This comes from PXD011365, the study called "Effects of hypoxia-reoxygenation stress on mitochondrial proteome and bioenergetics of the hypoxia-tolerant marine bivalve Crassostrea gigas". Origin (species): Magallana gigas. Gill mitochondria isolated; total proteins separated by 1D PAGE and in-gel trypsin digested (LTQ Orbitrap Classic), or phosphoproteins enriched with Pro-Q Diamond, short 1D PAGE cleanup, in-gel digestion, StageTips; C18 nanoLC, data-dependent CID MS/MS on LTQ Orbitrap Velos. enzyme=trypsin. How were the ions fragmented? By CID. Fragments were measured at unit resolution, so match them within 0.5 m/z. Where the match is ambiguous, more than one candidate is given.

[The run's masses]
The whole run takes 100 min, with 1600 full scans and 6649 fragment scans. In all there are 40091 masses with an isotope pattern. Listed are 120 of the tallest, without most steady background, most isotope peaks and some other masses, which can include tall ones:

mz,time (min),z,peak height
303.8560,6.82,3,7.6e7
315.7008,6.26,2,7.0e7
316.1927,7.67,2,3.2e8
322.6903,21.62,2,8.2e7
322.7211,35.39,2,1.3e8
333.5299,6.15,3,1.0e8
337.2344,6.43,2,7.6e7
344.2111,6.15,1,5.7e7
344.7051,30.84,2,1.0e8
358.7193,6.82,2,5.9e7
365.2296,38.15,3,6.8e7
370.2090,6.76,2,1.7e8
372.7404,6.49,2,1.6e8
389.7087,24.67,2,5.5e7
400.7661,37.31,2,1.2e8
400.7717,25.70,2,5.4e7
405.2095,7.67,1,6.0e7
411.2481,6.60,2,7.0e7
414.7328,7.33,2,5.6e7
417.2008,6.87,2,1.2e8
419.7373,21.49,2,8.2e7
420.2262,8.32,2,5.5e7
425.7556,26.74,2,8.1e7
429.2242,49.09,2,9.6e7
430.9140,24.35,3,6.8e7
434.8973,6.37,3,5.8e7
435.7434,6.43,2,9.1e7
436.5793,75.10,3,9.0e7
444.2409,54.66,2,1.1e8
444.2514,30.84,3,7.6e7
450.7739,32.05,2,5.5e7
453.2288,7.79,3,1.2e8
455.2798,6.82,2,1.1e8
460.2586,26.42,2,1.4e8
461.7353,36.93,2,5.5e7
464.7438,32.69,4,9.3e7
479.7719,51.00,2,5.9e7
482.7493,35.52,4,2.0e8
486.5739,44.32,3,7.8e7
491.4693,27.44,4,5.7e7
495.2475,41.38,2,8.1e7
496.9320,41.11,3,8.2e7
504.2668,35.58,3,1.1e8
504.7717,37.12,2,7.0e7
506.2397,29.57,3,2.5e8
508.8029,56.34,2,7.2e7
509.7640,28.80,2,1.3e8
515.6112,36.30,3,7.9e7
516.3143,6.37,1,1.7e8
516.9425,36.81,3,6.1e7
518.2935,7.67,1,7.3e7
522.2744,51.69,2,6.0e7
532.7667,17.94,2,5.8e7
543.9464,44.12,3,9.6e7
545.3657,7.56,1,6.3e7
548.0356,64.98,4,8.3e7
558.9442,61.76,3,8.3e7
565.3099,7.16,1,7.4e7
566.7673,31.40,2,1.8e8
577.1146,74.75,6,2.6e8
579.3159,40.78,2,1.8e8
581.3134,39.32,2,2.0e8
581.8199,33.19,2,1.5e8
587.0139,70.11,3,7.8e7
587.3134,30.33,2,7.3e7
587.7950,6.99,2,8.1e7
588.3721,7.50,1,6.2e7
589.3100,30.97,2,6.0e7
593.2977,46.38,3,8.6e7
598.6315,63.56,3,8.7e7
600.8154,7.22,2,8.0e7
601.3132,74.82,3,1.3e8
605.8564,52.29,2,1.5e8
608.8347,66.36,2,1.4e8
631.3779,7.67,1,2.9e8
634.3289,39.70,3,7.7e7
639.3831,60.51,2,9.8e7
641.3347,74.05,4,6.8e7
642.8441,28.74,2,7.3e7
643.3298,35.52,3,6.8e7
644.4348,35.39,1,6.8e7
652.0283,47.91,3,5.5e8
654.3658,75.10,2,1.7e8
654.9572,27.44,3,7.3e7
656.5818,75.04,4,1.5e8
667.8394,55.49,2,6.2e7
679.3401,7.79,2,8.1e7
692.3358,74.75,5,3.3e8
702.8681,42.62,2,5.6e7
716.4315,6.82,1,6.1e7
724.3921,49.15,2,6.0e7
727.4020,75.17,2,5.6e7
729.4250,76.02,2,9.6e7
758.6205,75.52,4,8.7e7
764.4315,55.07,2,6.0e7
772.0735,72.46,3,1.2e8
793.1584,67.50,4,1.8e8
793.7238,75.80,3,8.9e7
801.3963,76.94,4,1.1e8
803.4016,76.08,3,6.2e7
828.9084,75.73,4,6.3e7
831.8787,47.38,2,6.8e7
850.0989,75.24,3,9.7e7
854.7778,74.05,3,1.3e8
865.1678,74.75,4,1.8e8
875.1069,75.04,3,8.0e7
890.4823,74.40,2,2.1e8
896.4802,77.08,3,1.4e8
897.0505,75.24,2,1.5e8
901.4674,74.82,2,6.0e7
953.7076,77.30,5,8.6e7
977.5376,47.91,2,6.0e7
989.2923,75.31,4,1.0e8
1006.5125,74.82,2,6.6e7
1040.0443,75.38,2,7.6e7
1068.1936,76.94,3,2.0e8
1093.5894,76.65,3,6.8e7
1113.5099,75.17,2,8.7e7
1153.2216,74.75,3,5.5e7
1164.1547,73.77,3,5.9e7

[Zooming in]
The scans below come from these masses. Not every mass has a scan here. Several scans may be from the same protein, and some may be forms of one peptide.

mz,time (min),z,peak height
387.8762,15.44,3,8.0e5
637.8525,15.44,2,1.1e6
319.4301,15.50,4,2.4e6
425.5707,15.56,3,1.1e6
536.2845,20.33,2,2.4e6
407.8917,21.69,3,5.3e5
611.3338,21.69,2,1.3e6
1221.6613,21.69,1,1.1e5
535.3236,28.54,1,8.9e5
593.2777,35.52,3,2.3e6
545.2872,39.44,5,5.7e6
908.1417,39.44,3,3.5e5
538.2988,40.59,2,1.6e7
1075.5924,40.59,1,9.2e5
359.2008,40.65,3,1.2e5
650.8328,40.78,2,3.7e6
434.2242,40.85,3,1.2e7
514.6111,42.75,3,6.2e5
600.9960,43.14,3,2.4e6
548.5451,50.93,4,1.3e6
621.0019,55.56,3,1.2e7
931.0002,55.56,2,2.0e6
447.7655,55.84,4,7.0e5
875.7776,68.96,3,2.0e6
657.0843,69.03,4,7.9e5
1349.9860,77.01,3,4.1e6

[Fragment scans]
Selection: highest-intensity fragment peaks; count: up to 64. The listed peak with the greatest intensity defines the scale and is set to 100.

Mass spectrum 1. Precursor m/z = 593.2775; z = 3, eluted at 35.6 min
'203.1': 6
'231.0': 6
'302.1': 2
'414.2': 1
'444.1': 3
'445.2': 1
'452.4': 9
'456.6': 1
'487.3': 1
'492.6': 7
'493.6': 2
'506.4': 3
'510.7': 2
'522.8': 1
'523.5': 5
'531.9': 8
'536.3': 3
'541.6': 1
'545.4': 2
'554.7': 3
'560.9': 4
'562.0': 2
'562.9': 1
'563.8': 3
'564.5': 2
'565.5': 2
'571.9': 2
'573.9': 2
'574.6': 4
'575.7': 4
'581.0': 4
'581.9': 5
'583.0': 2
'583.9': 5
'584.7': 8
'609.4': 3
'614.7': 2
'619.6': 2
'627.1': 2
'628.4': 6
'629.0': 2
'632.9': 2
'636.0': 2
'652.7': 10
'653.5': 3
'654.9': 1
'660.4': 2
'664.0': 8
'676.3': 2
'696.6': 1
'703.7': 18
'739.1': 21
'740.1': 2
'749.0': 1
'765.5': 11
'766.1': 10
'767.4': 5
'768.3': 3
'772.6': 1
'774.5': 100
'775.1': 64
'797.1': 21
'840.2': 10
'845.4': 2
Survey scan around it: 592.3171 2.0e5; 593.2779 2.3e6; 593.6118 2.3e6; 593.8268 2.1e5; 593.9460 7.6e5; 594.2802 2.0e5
Ranked matches: {"VMAATSAHELDEAYNR": "99%"}
Labelled peaks:
203.1 → a2
452.4 → y3
523.5 → y4
563.8 → b11(2+)
573.9 → y9(2+)
609.4 → y10(2+)
628.4 → b12(2+)
652.7 → y11(2+) or y5
664.0 → b13(2+)
703.7 → y12(2+)
739.1 → y13(2+)
765.5 → y14-H2O(2+)
767.4 → y6
768.3 → y6 13C
774.5 → y14(2+)
840.2 → y15(2+)

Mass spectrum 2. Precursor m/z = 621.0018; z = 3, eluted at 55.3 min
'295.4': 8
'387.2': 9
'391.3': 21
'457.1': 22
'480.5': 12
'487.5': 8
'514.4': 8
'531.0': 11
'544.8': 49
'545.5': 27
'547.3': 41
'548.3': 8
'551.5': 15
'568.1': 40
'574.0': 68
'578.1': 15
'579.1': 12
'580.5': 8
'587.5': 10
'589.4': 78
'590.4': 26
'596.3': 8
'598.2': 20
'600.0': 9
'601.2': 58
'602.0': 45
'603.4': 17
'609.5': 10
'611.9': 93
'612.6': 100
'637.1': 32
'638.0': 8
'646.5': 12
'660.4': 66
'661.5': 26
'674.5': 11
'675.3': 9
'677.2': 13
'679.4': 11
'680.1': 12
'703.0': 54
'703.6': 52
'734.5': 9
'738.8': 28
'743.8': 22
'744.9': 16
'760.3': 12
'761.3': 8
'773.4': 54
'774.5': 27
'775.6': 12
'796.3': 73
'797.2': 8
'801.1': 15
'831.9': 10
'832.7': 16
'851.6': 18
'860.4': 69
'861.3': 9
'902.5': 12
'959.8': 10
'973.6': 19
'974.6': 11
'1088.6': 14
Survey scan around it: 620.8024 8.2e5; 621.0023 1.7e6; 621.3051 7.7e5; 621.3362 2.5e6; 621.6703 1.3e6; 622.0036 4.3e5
Ranked matches: {"AAQDAGVFKAEIAPITMK": "99%"}
Labelled peaks:
295.4 → y5(2+)
387.2 → y7(2+)
457.1 → b5
480.5 → b10(2+)
487.5 → y9(2+)
514.4 → b6
544.8 → b11(2+)
551.5 → y10(2+)
574.0 → y16(3+)
589.4 → y5
590.4 → y5 13C
596.3 → b7-NH3
601.2 → b12(2+)
637.1 → b13(2+)
660.4 → y6
661.5 → y6 13C
674.5 → y12(2+)
703.0 → y13(2+)
738.8 → y14(2+)
760.3 → b8
761.3 → b8 13C
773.4 → y7
774.5 → y7 13C
796.3 → y15(2+)
860.4 → y16(2+)
902.5 → y8
973.6 → y9
974.6 → y9 13C
1088.6 → b11

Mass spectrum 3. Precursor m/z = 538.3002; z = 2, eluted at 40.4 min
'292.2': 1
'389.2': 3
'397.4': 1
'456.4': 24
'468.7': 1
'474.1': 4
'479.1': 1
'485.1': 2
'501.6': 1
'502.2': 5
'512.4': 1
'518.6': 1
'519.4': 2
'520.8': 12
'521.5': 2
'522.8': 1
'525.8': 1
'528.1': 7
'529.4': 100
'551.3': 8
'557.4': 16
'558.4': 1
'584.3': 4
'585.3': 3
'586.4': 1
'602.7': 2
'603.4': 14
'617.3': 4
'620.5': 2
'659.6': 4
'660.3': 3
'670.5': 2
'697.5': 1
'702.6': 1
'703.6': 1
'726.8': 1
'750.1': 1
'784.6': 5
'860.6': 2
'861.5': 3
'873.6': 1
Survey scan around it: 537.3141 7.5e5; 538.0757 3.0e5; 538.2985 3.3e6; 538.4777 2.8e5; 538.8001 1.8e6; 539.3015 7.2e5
Ranked matches: {"QYNLTPLAR": "99%"}
Labelled peaks:
389.2 → b3-NH3
456.4 → y4
502.2 → b4-NH3
519.4 → b4
529.4 → prec-H2O(2+)
557.4 → y5
558.4 → y5 13C
603.4 → b5-NH3
670.5 → y6
784.6 → y7

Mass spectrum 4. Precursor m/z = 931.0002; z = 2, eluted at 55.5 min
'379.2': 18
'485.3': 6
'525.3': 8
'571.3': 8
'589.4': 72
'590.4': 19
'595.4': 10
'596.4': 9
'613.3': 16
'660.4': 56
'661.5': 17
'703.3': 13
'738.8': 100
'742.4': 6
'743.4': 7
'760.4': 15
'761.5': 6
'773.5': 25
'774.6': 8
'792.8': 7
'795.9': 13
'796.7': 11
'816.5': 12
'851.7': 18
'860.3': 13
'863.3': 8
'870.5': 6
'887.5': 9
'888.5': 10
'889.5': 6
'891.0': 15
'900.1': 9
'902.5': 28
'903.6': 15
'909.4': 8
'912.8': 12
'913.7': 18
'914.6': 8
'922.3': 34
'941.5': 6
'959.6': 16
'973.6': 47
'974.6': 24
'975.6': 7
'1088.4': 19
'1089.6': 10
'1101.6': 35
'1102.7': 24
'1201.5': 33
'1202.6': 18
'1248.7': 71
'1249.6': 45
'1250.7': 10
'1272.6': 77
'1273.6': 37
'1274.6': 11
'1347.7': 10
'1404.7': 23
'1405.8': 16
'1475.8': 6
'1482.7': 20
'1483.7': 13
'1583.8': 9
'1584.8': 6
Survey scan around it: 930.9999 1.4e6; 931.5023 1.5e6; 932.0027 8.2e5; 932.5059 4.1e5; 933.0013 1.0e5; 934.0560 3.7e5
Same neutral mass as scan 2, at another charge and at about the same time. The peaks in common include scan 2's y5, y6, y7, y8, y9, y13(2+), y14(2+) and y15(2+).
Ranked matches: {"AAQDAGVFKAEIAPITMK": "99%"}
Labelled peaks:
379.2 → y3
571.3 → y5-H2O
589.4 → y5
590.4 → y5 13C
595.4 → b7-H2O
613.3 → b7
660.4 → y6
661.5 → y6 13C
703.3 → y13(2+)
738.8 → y14(2+)
742.4 → b8-H2O
743.4 → b8-NH3
760.4 → b8
761.5 → b8 13C
773.5 → y7
774.6 → y7 13C
795.9 → y15(2+)
870.5 → b9-H2O
888.5 → b9
889.5 → b9 13C
902.5 → y8
903.6 → y8 13C
922.3 → prec-H2O(2+)
941.5 → b10-H2O
959.6 → b10
973.6 → y9
974.6 → y9 13C
1088.4 → b11
1089.6 → b11 13C
1101.6 → y10
1102.7 → y10 13C
1201.5 → b12
1202.6 → b12 13C
1248.7 → y11
1249.6 → y11 13C
1272.6 → b13
1273.6 → b13 13C
1347.7 → y12
1404.7 → y13
1405.8 → y13 13C
1475.8 → y14
1482.7 → b15
1483.7 → b15 13C
1583.8 → b16
1584.8 → b16 13C

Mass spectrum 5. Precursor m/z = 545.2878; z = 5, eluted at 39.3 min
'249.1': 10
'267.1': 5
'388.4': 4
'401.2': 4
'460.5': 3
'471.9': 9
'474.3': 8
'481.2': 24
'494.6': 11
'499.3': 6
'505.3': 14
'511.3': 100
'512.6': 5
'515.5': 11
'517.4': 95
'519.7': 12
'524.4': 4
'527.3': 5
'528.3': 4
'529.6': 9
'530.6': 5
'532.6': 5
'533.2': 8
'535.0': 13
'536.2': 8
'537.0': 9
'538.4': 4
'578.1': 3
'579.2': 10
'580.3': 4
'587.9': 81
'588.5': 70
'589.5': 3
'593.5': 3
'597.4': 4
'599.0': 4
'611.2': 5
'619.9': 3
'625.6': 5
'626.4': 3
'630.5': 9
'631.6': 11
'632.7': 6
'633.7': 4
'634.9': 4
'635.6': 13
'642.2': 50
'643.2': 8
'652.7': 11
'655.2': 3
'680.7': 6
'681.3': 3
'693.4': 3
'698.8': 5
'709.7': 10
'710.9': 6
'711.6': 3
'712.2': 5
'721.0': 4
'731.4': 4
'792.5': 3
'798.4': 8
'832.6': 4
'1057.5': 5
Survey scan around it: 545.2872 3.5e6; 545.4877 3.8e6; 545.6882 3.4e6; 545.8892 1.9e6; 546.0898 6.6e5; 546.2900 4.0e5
Ranked matches: {"GKKGPESFEVDEHPKPQTTLEGLAK": "99%"}
Labelled peaks:
388.4 → y4
499.3 → y5-H2O
517.4 → y5
529.6 → y10(2+)
587.9 → b11(2+)
588.5 → y16(3+) or b16(3+)
597.4 → b6
630.5 → y6
631.6 → y17(3+)
642.2 → y12(2+)
652.7 → b12(2+)
709.7 → y19(3+)
721.0 → b13(2+)
731.4 → y7
1057.5 → y10

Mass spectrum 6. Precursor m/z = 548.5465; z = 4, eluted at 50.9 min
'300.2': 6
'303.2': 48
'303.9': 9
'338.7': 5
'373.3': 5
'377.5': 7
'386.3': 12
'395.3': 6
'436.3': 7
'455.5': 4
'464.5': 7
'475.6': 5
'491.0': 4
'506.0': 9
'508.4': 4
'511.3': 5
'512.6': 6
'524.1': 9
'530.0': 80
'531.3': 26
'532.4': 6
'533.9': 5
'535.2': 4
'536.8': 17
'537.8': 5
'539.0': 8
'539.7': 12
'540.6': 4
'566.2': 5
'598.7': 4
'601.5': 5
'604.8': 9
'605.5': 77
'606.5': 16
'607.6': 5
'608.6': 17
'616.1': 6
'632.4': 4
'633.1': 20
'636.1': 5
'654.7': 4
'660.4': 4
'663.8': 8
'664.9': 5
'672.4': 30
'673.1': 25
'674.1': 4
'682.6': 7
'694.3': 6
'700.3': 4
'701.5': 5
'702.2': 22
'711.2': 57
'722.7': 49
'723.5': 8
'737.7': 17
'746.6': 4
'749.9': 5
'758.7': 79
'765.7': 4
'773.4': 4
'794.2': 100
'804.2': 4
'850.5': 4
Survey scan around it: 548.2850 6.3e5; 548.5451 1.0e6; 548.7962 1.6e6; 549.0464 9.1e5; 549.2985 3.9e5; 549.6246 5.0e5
Ranked matches: {"WKAAQDAGVFKAEIAPITM[Oxidation]K": "99%"}
Labelled peaks:
303.2 → y5(2+)
386.3 → b3 or b7(2+)
506.0 → b14(3+)
508.4 → y4
530.0 → b15(3+)
605.5 → y5
606.5 → y5 13C
633.1 → y11(2+)
700.3 → b6
702.2 → b13(2+) or y13-H2O(2+)
711.2 → y13(2+)
758.7 → b14(2+)
794.2 → b15(2+)

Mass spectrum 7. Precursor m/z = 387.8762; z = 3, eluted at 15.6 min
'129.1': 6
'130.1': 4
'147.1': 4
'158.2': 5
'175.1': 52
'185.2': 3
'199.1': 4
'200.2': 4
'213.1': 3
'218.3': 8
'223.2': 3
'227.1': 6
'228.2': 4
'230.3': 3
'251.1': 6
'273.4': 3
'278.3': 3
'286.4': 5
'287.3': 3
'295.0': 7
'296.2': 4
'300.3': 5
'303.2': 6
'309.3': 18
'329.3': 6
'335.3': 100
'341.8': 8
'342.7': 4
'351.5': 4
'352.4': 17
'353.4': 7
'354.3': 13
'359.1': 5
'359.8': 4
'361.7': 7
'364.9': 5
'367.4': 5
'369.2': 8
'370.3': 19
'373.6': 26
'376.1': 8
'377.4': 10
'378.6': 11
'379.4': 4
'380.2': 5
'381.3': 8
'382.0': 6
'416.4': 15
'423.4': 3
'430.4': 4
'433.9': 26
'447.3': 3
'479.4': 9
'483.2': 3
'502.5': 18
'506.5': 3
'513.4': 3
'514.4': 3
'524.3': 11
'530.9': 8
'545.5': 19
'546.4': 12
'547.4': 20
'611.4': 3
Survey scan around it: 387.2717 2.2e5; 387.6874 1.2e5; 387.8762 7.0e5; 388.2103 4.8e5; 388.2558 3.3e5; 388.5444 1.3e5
Ranked matches: {"TGHLAHELQR": "99%"}
Labelled peaks:
175.1 → y1
303.2 → y2
309.3 → b6(2+)
335.3 → y8(3+)
354.3 → y9(3+)
373.6 → b7(2+)
377.4 → y6(2+)
416.4 → y3
433.9 → y7(2+)
502.5 → y8(2+)
545.5 → y4

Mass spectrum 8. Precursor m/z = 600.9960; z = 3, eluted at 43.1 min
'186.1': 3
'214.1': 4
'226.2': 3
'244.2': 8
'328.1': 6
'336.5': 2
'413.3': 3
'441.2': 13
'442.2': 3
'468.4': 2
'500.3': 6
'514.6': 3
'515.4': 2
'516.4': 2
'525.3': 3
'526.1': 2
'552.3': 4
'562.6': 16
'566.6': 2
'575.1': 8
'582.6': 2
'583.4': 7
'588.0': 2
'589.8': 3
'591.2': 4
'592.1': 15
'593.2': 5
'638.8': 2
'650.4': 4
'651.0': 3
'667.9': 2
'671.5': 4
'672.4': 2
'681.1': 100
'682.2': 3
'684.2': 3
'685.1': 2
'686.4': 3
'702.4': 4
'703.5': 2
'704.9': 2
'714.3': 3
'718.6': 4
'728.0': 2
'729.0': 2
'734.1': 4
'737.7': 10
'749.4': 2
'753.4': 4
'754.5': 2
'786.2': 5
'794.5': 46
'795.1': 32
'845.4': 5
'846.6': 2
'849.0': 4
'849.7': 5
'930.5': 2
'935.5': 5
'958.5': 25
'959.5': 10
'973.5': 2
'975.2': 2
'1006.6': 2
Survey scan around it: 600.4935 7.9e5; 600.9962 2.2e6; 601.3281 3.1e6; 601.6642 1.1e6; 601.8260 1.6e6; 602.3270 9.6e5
Ranked matches: {"NVNIPVPAGVEHGQTIR": "85%"}
Labelled peaks:
186.1 → a2
214.1 → b2
328.1 → b3
441.2 → b4
442.2 → b4 13C
500.3 → y4-NH3
681.1 → y13(2+)
737.7 → y14(2+)
794.5 → y15(2+)

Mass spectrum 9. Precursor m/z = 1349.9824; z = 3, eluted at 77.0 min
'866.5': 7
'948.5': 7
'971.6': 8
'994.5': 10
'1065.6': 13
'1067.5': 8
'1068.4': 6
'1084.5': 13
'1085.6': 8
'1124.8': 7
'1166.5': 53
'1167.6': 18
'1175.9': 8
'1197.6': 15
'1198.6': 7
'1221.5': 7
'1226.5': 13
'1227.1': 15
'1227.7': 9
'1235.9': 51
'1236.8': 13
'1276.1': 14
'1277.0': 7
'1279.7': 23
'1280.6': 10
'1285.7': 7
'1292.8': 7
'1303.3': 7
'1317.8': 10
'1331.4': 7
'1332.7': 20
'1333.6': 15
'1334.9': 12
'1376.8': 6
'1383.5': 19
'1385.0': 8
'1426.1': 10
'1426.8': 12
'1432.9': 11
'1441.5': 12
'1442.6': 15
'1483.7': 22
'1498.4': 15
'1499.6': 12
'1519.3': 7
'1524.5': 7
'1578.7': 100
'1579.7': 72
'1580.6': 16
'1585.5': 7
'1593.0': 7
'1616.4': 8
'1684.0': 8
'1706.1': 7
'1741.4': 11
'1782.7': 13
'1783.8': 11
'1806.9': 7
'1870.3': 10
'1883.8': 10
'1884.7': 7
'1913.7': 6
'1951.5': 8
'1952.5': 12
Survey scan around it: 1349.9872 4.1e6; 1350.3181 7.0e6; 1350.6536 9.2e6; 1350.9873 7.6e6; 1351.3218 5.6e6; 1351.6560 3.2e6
Ranked matches: {"LGKAPEMEDILWDSLTDSYTGFPMAITAENLAEQYK": "99%"}
Labelled peaks:
994.5 → y8
1065.6 → y9
1084.5 → b10
1085.6 → b10 13C
1166.5 → y10
1167.6 → y10 13C
1175.9 → y21(2+)
1197.6 → b11
1198.6 → b11 13C
1226.5 → b22-H2O(2+)
1235.9 → b22(2+)
1279.7 → y11
1280.6 → y11 13C
1383.5 → b12
1385.0 → b25(2+)
1426.1 → y25(2+)
1441.5 → b26(2+)
1578.7 → y14
1579.7 → y14 13C
1706.1 → b31(2+)
1741.4 → b32(2+)
1870.3 → b34(2+)
1883.8 → y17
1884.7 → y17 13C
1951.5 → b35(2+)

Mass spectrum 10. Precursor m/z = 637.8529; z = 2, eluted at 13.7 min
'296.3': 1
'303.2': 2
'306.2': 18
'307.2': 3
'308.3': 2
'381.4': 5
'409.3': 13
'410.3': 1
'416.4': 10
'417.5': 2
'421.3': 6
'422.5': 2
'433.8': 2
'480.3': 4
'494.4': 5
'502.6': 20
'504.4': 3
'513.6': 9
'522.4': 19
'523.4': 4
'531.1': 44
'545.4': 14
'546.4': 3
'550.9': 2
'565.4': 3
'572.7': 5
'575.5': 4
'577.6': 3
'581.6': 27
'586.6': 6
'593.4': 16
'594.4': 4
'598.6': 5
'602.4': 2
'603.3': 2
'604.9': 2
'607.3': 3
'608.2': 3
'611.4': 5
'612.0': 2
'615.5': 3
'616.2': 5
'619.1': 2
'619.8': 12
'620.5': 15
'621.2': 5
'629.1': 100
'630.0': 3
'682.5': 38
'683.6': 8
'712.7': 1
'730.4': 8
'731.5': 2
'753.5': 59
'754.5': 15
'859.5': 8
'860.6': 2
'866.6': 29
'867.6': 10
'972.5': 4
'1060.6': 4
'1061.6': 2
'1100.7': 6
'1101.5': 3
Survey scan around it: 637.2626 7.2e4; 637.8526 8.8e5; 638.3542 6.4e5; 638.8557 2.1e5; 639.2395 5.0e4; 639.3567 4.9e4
Relative to scan 7, the neutral mass is about 113.08 Da heavier. The two peak together, so the shorter may have broken off the longer in the ion source. The peaks in common include that scan's y2, y3, y4 and y8(2+).
Ranked matches: {"ITGHLAHELQR": "99%"}
Labelled peaks:
303.2 → y2
381.4 → a4
409.3 → b4
410.3 → b4 13C
416.4 → y3
417.5 → y3 13C
494.4 → a5
502.6 → y8(2+)
504.4 → b5-H2O
522.4 → b5
523.4 → b5 13C
531.1 → y9(2+)
545.4 → y4
546.4 → y4 13C
565.4 → a6
575.5 → b6-H2O
581.6 → y10(2+)
593.4 → b6
594.4 → b6 13C
629.1 → prec-H2O(2+)
682.5 → y5
683.6 → y5 13C
730.4 → b7
731.5 → b7 13C
753.5 → y6
754.5 → y6 13C
859.5 → b8
860.6 → b8 13C
866.6 → y7
867.6 → y7 13C
972.5 → b9
1060.6 → y9
1061.6 → y9 13C
1100.7 → b10
1101.5 → b10 13C

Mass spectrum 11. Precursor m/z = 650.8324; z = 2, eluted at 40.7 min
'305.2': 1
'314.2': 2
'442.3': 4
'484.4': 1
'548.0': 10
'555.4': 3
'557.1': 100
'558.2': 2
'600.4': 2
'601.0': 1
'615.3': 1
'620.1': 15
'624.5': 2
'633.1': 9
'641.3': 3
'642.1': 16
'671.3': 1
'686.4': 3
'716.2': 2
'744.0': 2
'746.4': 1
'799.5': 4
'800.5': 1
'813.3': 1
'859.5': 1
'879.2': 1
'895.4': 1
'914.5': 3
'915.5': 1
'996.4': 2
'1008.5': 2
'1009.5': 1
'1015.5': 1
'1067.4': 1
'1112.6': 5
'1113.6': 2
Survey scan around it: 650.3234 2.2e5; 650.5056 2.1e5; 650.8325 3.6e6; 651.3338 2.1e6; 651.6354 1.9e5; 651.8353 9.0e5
Ranked matches: {"TSPTDLMIHASK": "99%"}
Labelled peaks:
305.2 → y3
442.3 → y4
548.0 → y10-H2O(2+)
555.4 → y5
557.1 → y10(2+)
615.3 → b6
642.1 → prec-H2O(2+)
686.4 → y6
746.4 → b7
799.5 → y7
800.5 → y7 13C
859.5 → b8
914.5 → y8
915.5 → y8 13C
996.4 → b9
1112.6 → y10
1113.6 → y10 13C

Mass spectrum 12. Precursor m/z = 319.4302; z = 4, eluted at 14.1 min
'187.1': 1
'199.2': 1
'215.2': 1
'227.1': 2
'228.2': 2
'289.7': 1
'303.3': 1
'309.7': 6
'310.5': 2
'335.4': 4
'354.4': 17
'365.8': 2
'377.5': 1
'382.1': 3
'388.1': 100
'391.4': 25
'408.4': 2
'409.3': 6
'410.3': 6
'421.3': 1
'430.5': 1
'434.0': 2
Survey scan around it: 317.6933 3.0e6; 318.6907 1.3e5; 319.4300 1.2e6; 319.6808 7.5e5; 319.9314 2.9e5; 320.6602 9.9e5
Relative to scan 7, the neutral mass is about 113.08 Da heavier. Shared peaks include that scan's y7(2+), y8(3+) and y9(3+).
Ranked matches: {"ITGHLAHELQR": "99%"}
Labelled peaks:
335.4 → y8(3+)
354.4 → y9(3+)
388.1 → y10(3+)
391.4 → b4-H2O
409.3 → b4
434.0 → y7(2+)

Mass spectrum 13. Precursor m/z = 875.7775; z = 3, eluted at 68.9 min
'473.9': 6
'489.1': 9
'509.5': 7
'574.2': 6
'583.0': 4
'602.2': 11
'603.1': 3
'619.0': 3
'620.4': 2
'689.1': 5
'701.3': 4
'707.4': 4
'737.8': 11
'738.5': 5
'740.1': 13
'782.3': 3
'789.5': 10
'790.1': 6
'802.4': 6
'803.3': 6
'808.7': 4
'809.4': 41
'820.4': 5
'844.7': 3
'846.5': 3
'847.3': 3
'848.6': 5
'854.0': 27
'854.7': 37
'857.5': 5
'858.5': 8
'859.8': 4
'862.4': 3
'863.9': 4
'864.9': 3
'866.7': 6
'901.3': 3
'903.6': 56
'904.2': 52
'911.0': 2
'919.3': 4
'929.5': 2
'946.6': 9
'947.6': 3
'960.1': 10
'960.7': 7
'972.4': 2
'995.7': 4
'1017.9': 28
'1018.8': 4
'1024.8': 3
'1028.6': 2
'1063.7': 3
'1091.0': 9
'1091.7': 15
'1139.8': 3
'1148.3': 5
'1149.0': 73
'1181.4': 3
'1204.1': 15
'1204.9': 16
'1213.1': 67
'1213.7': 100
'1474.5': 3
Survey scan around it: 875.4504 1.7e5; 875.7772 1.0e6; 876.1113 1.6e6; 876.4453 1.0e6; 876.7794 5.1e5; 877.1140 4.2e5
Ranked matches: {"SIEDM[Oxidation]DIVEVNEAFAPQYLAVKK": "99%"}
Labelled peaks:
707.4 → b6
740.1 → y13(2+)
789.5 → y14(2+)
802.4 → b7-H2O
809.4 → y21(3+)
820.4 → b7
854.0 → y15(2+)
903.6 → y16(2+)
919.3 → b8
929.5 → y8-NH3
946.6 → y8
947.6 → y8 13C
960.1 → y17(2+)
1017.9 → y18(2+) or y9
1091.0 → y19(2+) or b19(2+)
1149.0 → y20(2+)
1204.1 → y21-H2O(2+)
1213.1 → y21(2+)

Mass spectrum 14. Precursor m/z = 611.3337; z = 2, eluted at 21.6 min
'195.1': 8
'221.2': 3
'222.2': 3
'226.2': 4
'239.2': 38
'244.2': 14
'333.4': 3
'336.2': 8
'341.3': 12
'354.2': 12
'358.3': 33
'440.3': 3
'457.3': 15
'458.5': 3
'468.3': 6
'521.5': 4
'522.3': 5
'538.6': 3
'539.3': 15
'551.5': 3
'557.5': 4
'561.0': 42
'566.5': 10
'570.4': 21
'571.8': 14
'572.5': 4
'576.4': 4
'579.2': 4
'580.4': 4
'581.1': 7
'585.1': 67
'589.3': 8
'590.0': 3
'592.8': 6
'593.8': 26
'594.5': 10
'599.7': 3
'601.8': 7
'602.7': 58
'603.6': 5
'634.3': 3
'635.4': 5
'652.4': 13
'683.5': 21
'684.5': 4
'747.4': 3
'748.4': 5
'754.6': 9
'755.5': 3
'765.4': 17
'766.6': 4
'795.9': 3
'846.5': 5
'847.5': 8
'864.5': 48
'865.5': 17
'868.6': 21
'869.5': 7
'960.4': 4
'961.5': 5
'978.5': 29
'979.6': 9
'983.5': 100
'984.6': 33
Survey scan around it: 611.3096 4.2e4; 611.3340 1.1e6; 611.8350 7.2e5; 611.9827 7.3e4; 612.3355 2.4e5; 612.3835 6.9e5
Ranked matches: {"THDNALLVNPK": "99%"}
Labelled peaks:
221.2 → b2-H2O
226.2 → y2-H2O
239.2 → b2
244.2 → y2
336.2 → b3-H2O
354.2 → b3
358.3 → y3
457.3 → y4
458.5 → y4 13C
468.3 → b4
522.3 → b5-NH3
539.3 → b5
561.0 → y10(2+)
570.4 → y5
602.7 → prec-H2O(2+)
634.3 → b6-H2O
635.4 → b6-NH3
652.4 → b6
683.5 → y6
684.5 → y6 13C
747.4 → b7-H2O
748.4 → b7-NH3
754.6 → y7
755.5 → y7 13C
765.4 → b7
766.6 → b7 13C
846.5 → b8-H2O
847.5 → b8-NH3
864.5 → b8
865.5 → b8 13C
868.6 → y8
869.5 → y8 13C
961.5 → b9-NH3
978.5 → b9
979.6 → b9 13C
983.5 → y9
984.6 → y9 13C

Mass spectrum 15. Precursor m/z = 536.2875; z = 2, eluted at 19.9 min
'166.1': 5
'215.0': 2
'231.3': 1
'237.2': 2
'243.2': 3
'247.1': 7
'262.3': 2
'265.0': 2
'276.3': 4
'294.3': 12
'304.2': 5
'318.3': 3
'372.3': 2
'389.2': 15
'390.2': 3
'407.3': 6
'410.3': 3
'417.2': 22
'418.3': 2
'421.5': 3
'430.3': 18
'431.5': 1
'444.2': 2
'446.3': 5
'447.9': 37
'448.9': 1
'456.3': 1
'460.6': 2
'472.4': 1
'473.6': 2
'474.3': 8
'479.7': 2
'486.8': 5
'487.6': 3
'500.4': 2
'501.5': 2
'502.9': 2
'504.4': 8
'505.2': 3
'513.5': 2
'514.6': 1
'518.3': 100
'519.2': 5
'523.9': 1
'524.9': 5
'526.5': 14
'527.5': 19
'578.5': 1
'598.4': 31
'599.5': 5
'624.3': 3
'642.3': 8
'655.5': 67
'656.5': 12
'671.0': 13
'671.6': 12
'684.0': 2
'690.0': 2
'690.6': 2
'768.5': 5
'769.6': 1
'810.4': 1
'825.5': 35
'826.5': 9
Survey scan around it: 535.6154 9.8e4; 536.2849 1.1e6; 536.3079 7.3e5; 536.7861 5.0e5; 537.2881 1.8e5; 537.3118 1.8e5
Ranked matches: {"VM[Oxidation]GIGPAPASR": "99%"}
Labelled peaks:
247.1 → b2
276.3 → a3
304.2 → b3
389.2 → a4
417.2 → b4
418.3 → b4 13C
430.3 → y4
431.5 → y4 13C
446.3 → a5
474.3 → b5
486.8 → y10(2+)
527.5 → prec-H2O(2+)
598.4 → y6
599.5 → y6 13C
624.3 → b7-H2O
642.3 → b7
655.5 → y7
656.5 → y7 13C
768.5 → y8
769.6 → y8 13C
825.5 → y9
826.5 → y9 13C

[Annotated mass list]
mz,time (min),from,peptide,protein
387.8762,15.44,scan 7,TGHLAHELQR,"3-ketoacyl-CoA thiolase, mitochondrial (A0A8W8N8B2)"
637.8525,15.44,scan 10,ITGHLAHELQR,"3-ketoacyl-CoA thiolase, mitochondrial (A0A8W8N8B2)"
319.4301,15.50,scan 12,ITGHLAHELQR,"3-ketoacyl-CoA thiolase, mitochondrial (A0A8W8N8B2)"
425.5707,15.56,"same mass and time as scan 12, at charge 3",ITGHLAHELQR,"3-ketoacyl-CoA thiolase, mitochondrial (A0A8W8N8B2)"
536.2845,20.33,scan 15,VM[Oxidation]GIGPAPASR,"3-ketoacyl-CoA thiolase, mitochondrial (A0A8W8N8B2)"
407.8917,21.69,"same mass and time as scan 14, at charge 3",THDNALLVNPK,AN1-type zinc finger protein 6 (A0A8W8P276)
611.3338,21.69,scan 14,THDNALLVNPK,AN1-type zinc finger protein 6 (A0A8W8P276)
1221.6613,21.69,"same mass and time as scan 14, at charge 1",THDNALLVNPK,AN1-type zinc finger protein 6 (A0A8W8P276)
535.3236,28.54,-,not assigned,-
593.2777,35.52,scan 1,VMAATSAHELDEAYNR,AN1-type zinc finger protein 6 (A0A8W8P276)
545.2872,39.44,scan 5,GKKGPESFEVDEHPKPQTTLEGLAK,"3-ketoacyl-CoA thiolase, mitochondrial (A0A8W8N8B2)"
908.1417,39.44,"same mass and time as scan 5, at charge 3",GKKGPESFEVDEHPKPQTTLEGLAK,"3-ketoacyl-CoA thiolase, mitochondrial (A0A8W8N8B2)"
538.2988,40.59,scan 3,QYNLTPLAR,"3-ketoacyl-CoA thiolase, mitochondrial (A0A8W8N8B2)"
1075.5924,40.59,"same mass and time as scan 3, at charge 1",QYNLTPLAR,"3-ketoacyl-CoA thiolase, mitochondrial (A0A8W8N8B2)"
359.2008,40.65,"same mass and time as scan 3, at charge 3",QYNLTPLAR,"3-ketoacyl-CoA thiolase, mitochondrial (A0A8W8N8B2)"
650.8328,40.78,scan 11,TSPTDLMIHASK,"3-ketoacyl-CoA thiolase, mitochondrial (A0A8W8N8B2)"
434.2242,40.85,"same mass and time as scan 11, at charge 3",TSPTDLMIHASK,"3-ketoacyl-CoA thiolase, mitochondrial (A0A8W8N8B2)"
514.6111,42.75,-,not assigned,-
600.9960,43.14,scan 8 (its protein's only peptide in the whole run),NVNIPVPAGVEHGQTIR,"DnaJ-like protein subfamily A member 3, mitochondrial (A0A8W8L3Y5) (rests on one peptide)"
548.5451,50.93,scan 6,WKAAQDAGVFKAEIAPITM[Oxidation]K,"3-ketoacyl-CoA thiolase, mitochondrial (A0A8W8N8B2)"
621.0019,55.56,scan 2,AAQDAGVFKAEIAPITMK,"3-ketoacyl-CoA thiolase, mitochondrial (A0A8W8N8B2)"
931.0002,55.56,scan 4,AAQDAGVFKAEIAPITMK,"3-ketoacyl-CoA thiolase, mitochondrial (A0A8W8N8B2)"
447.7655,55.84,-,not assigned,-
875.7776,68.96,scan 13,SIEDM[Oxidation]DIVEVNEAFAPQYLAVKK,"3-ketoacyl-CoA thiolase, mitochondrial (A0A8W8N8B2)"
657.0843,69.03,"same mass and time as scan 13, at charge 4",SIEDM[Oxidation]DIVEVNEAFAPQYLAVKK,"3-ketoacyl-CoA thiolase, mitochondrial (A0A8W8N8B2)"
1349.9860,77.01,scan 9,LGKAPEMEDILWDSLTDSYTGFPMAITAENLAEQYK,"3-ketoacyl-CoA thiolase, mitochondrial (A0A8W8N8B2)"

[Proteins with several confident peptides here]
- Scans 1 and 14: 2 peptides of AN1-type zinc finger protein 6 (A0A8W8P276, Magallana gigas). These scans cover residues 84-99 and 152-162 of its 451 residues.
- Scans 2, 3, 4, 5, 6, 7, 9, 10, 11, 12, 13 and 15: 10 peptides of 3-ketoacyl-CoA thiolase, mitochondrial (A0A8W8N8B2, Magallana gigas). These scans cover residues 30-41, 142-177, 194-238, 274-282, 295-305, 314-336 and 365-375 of its 400 residues.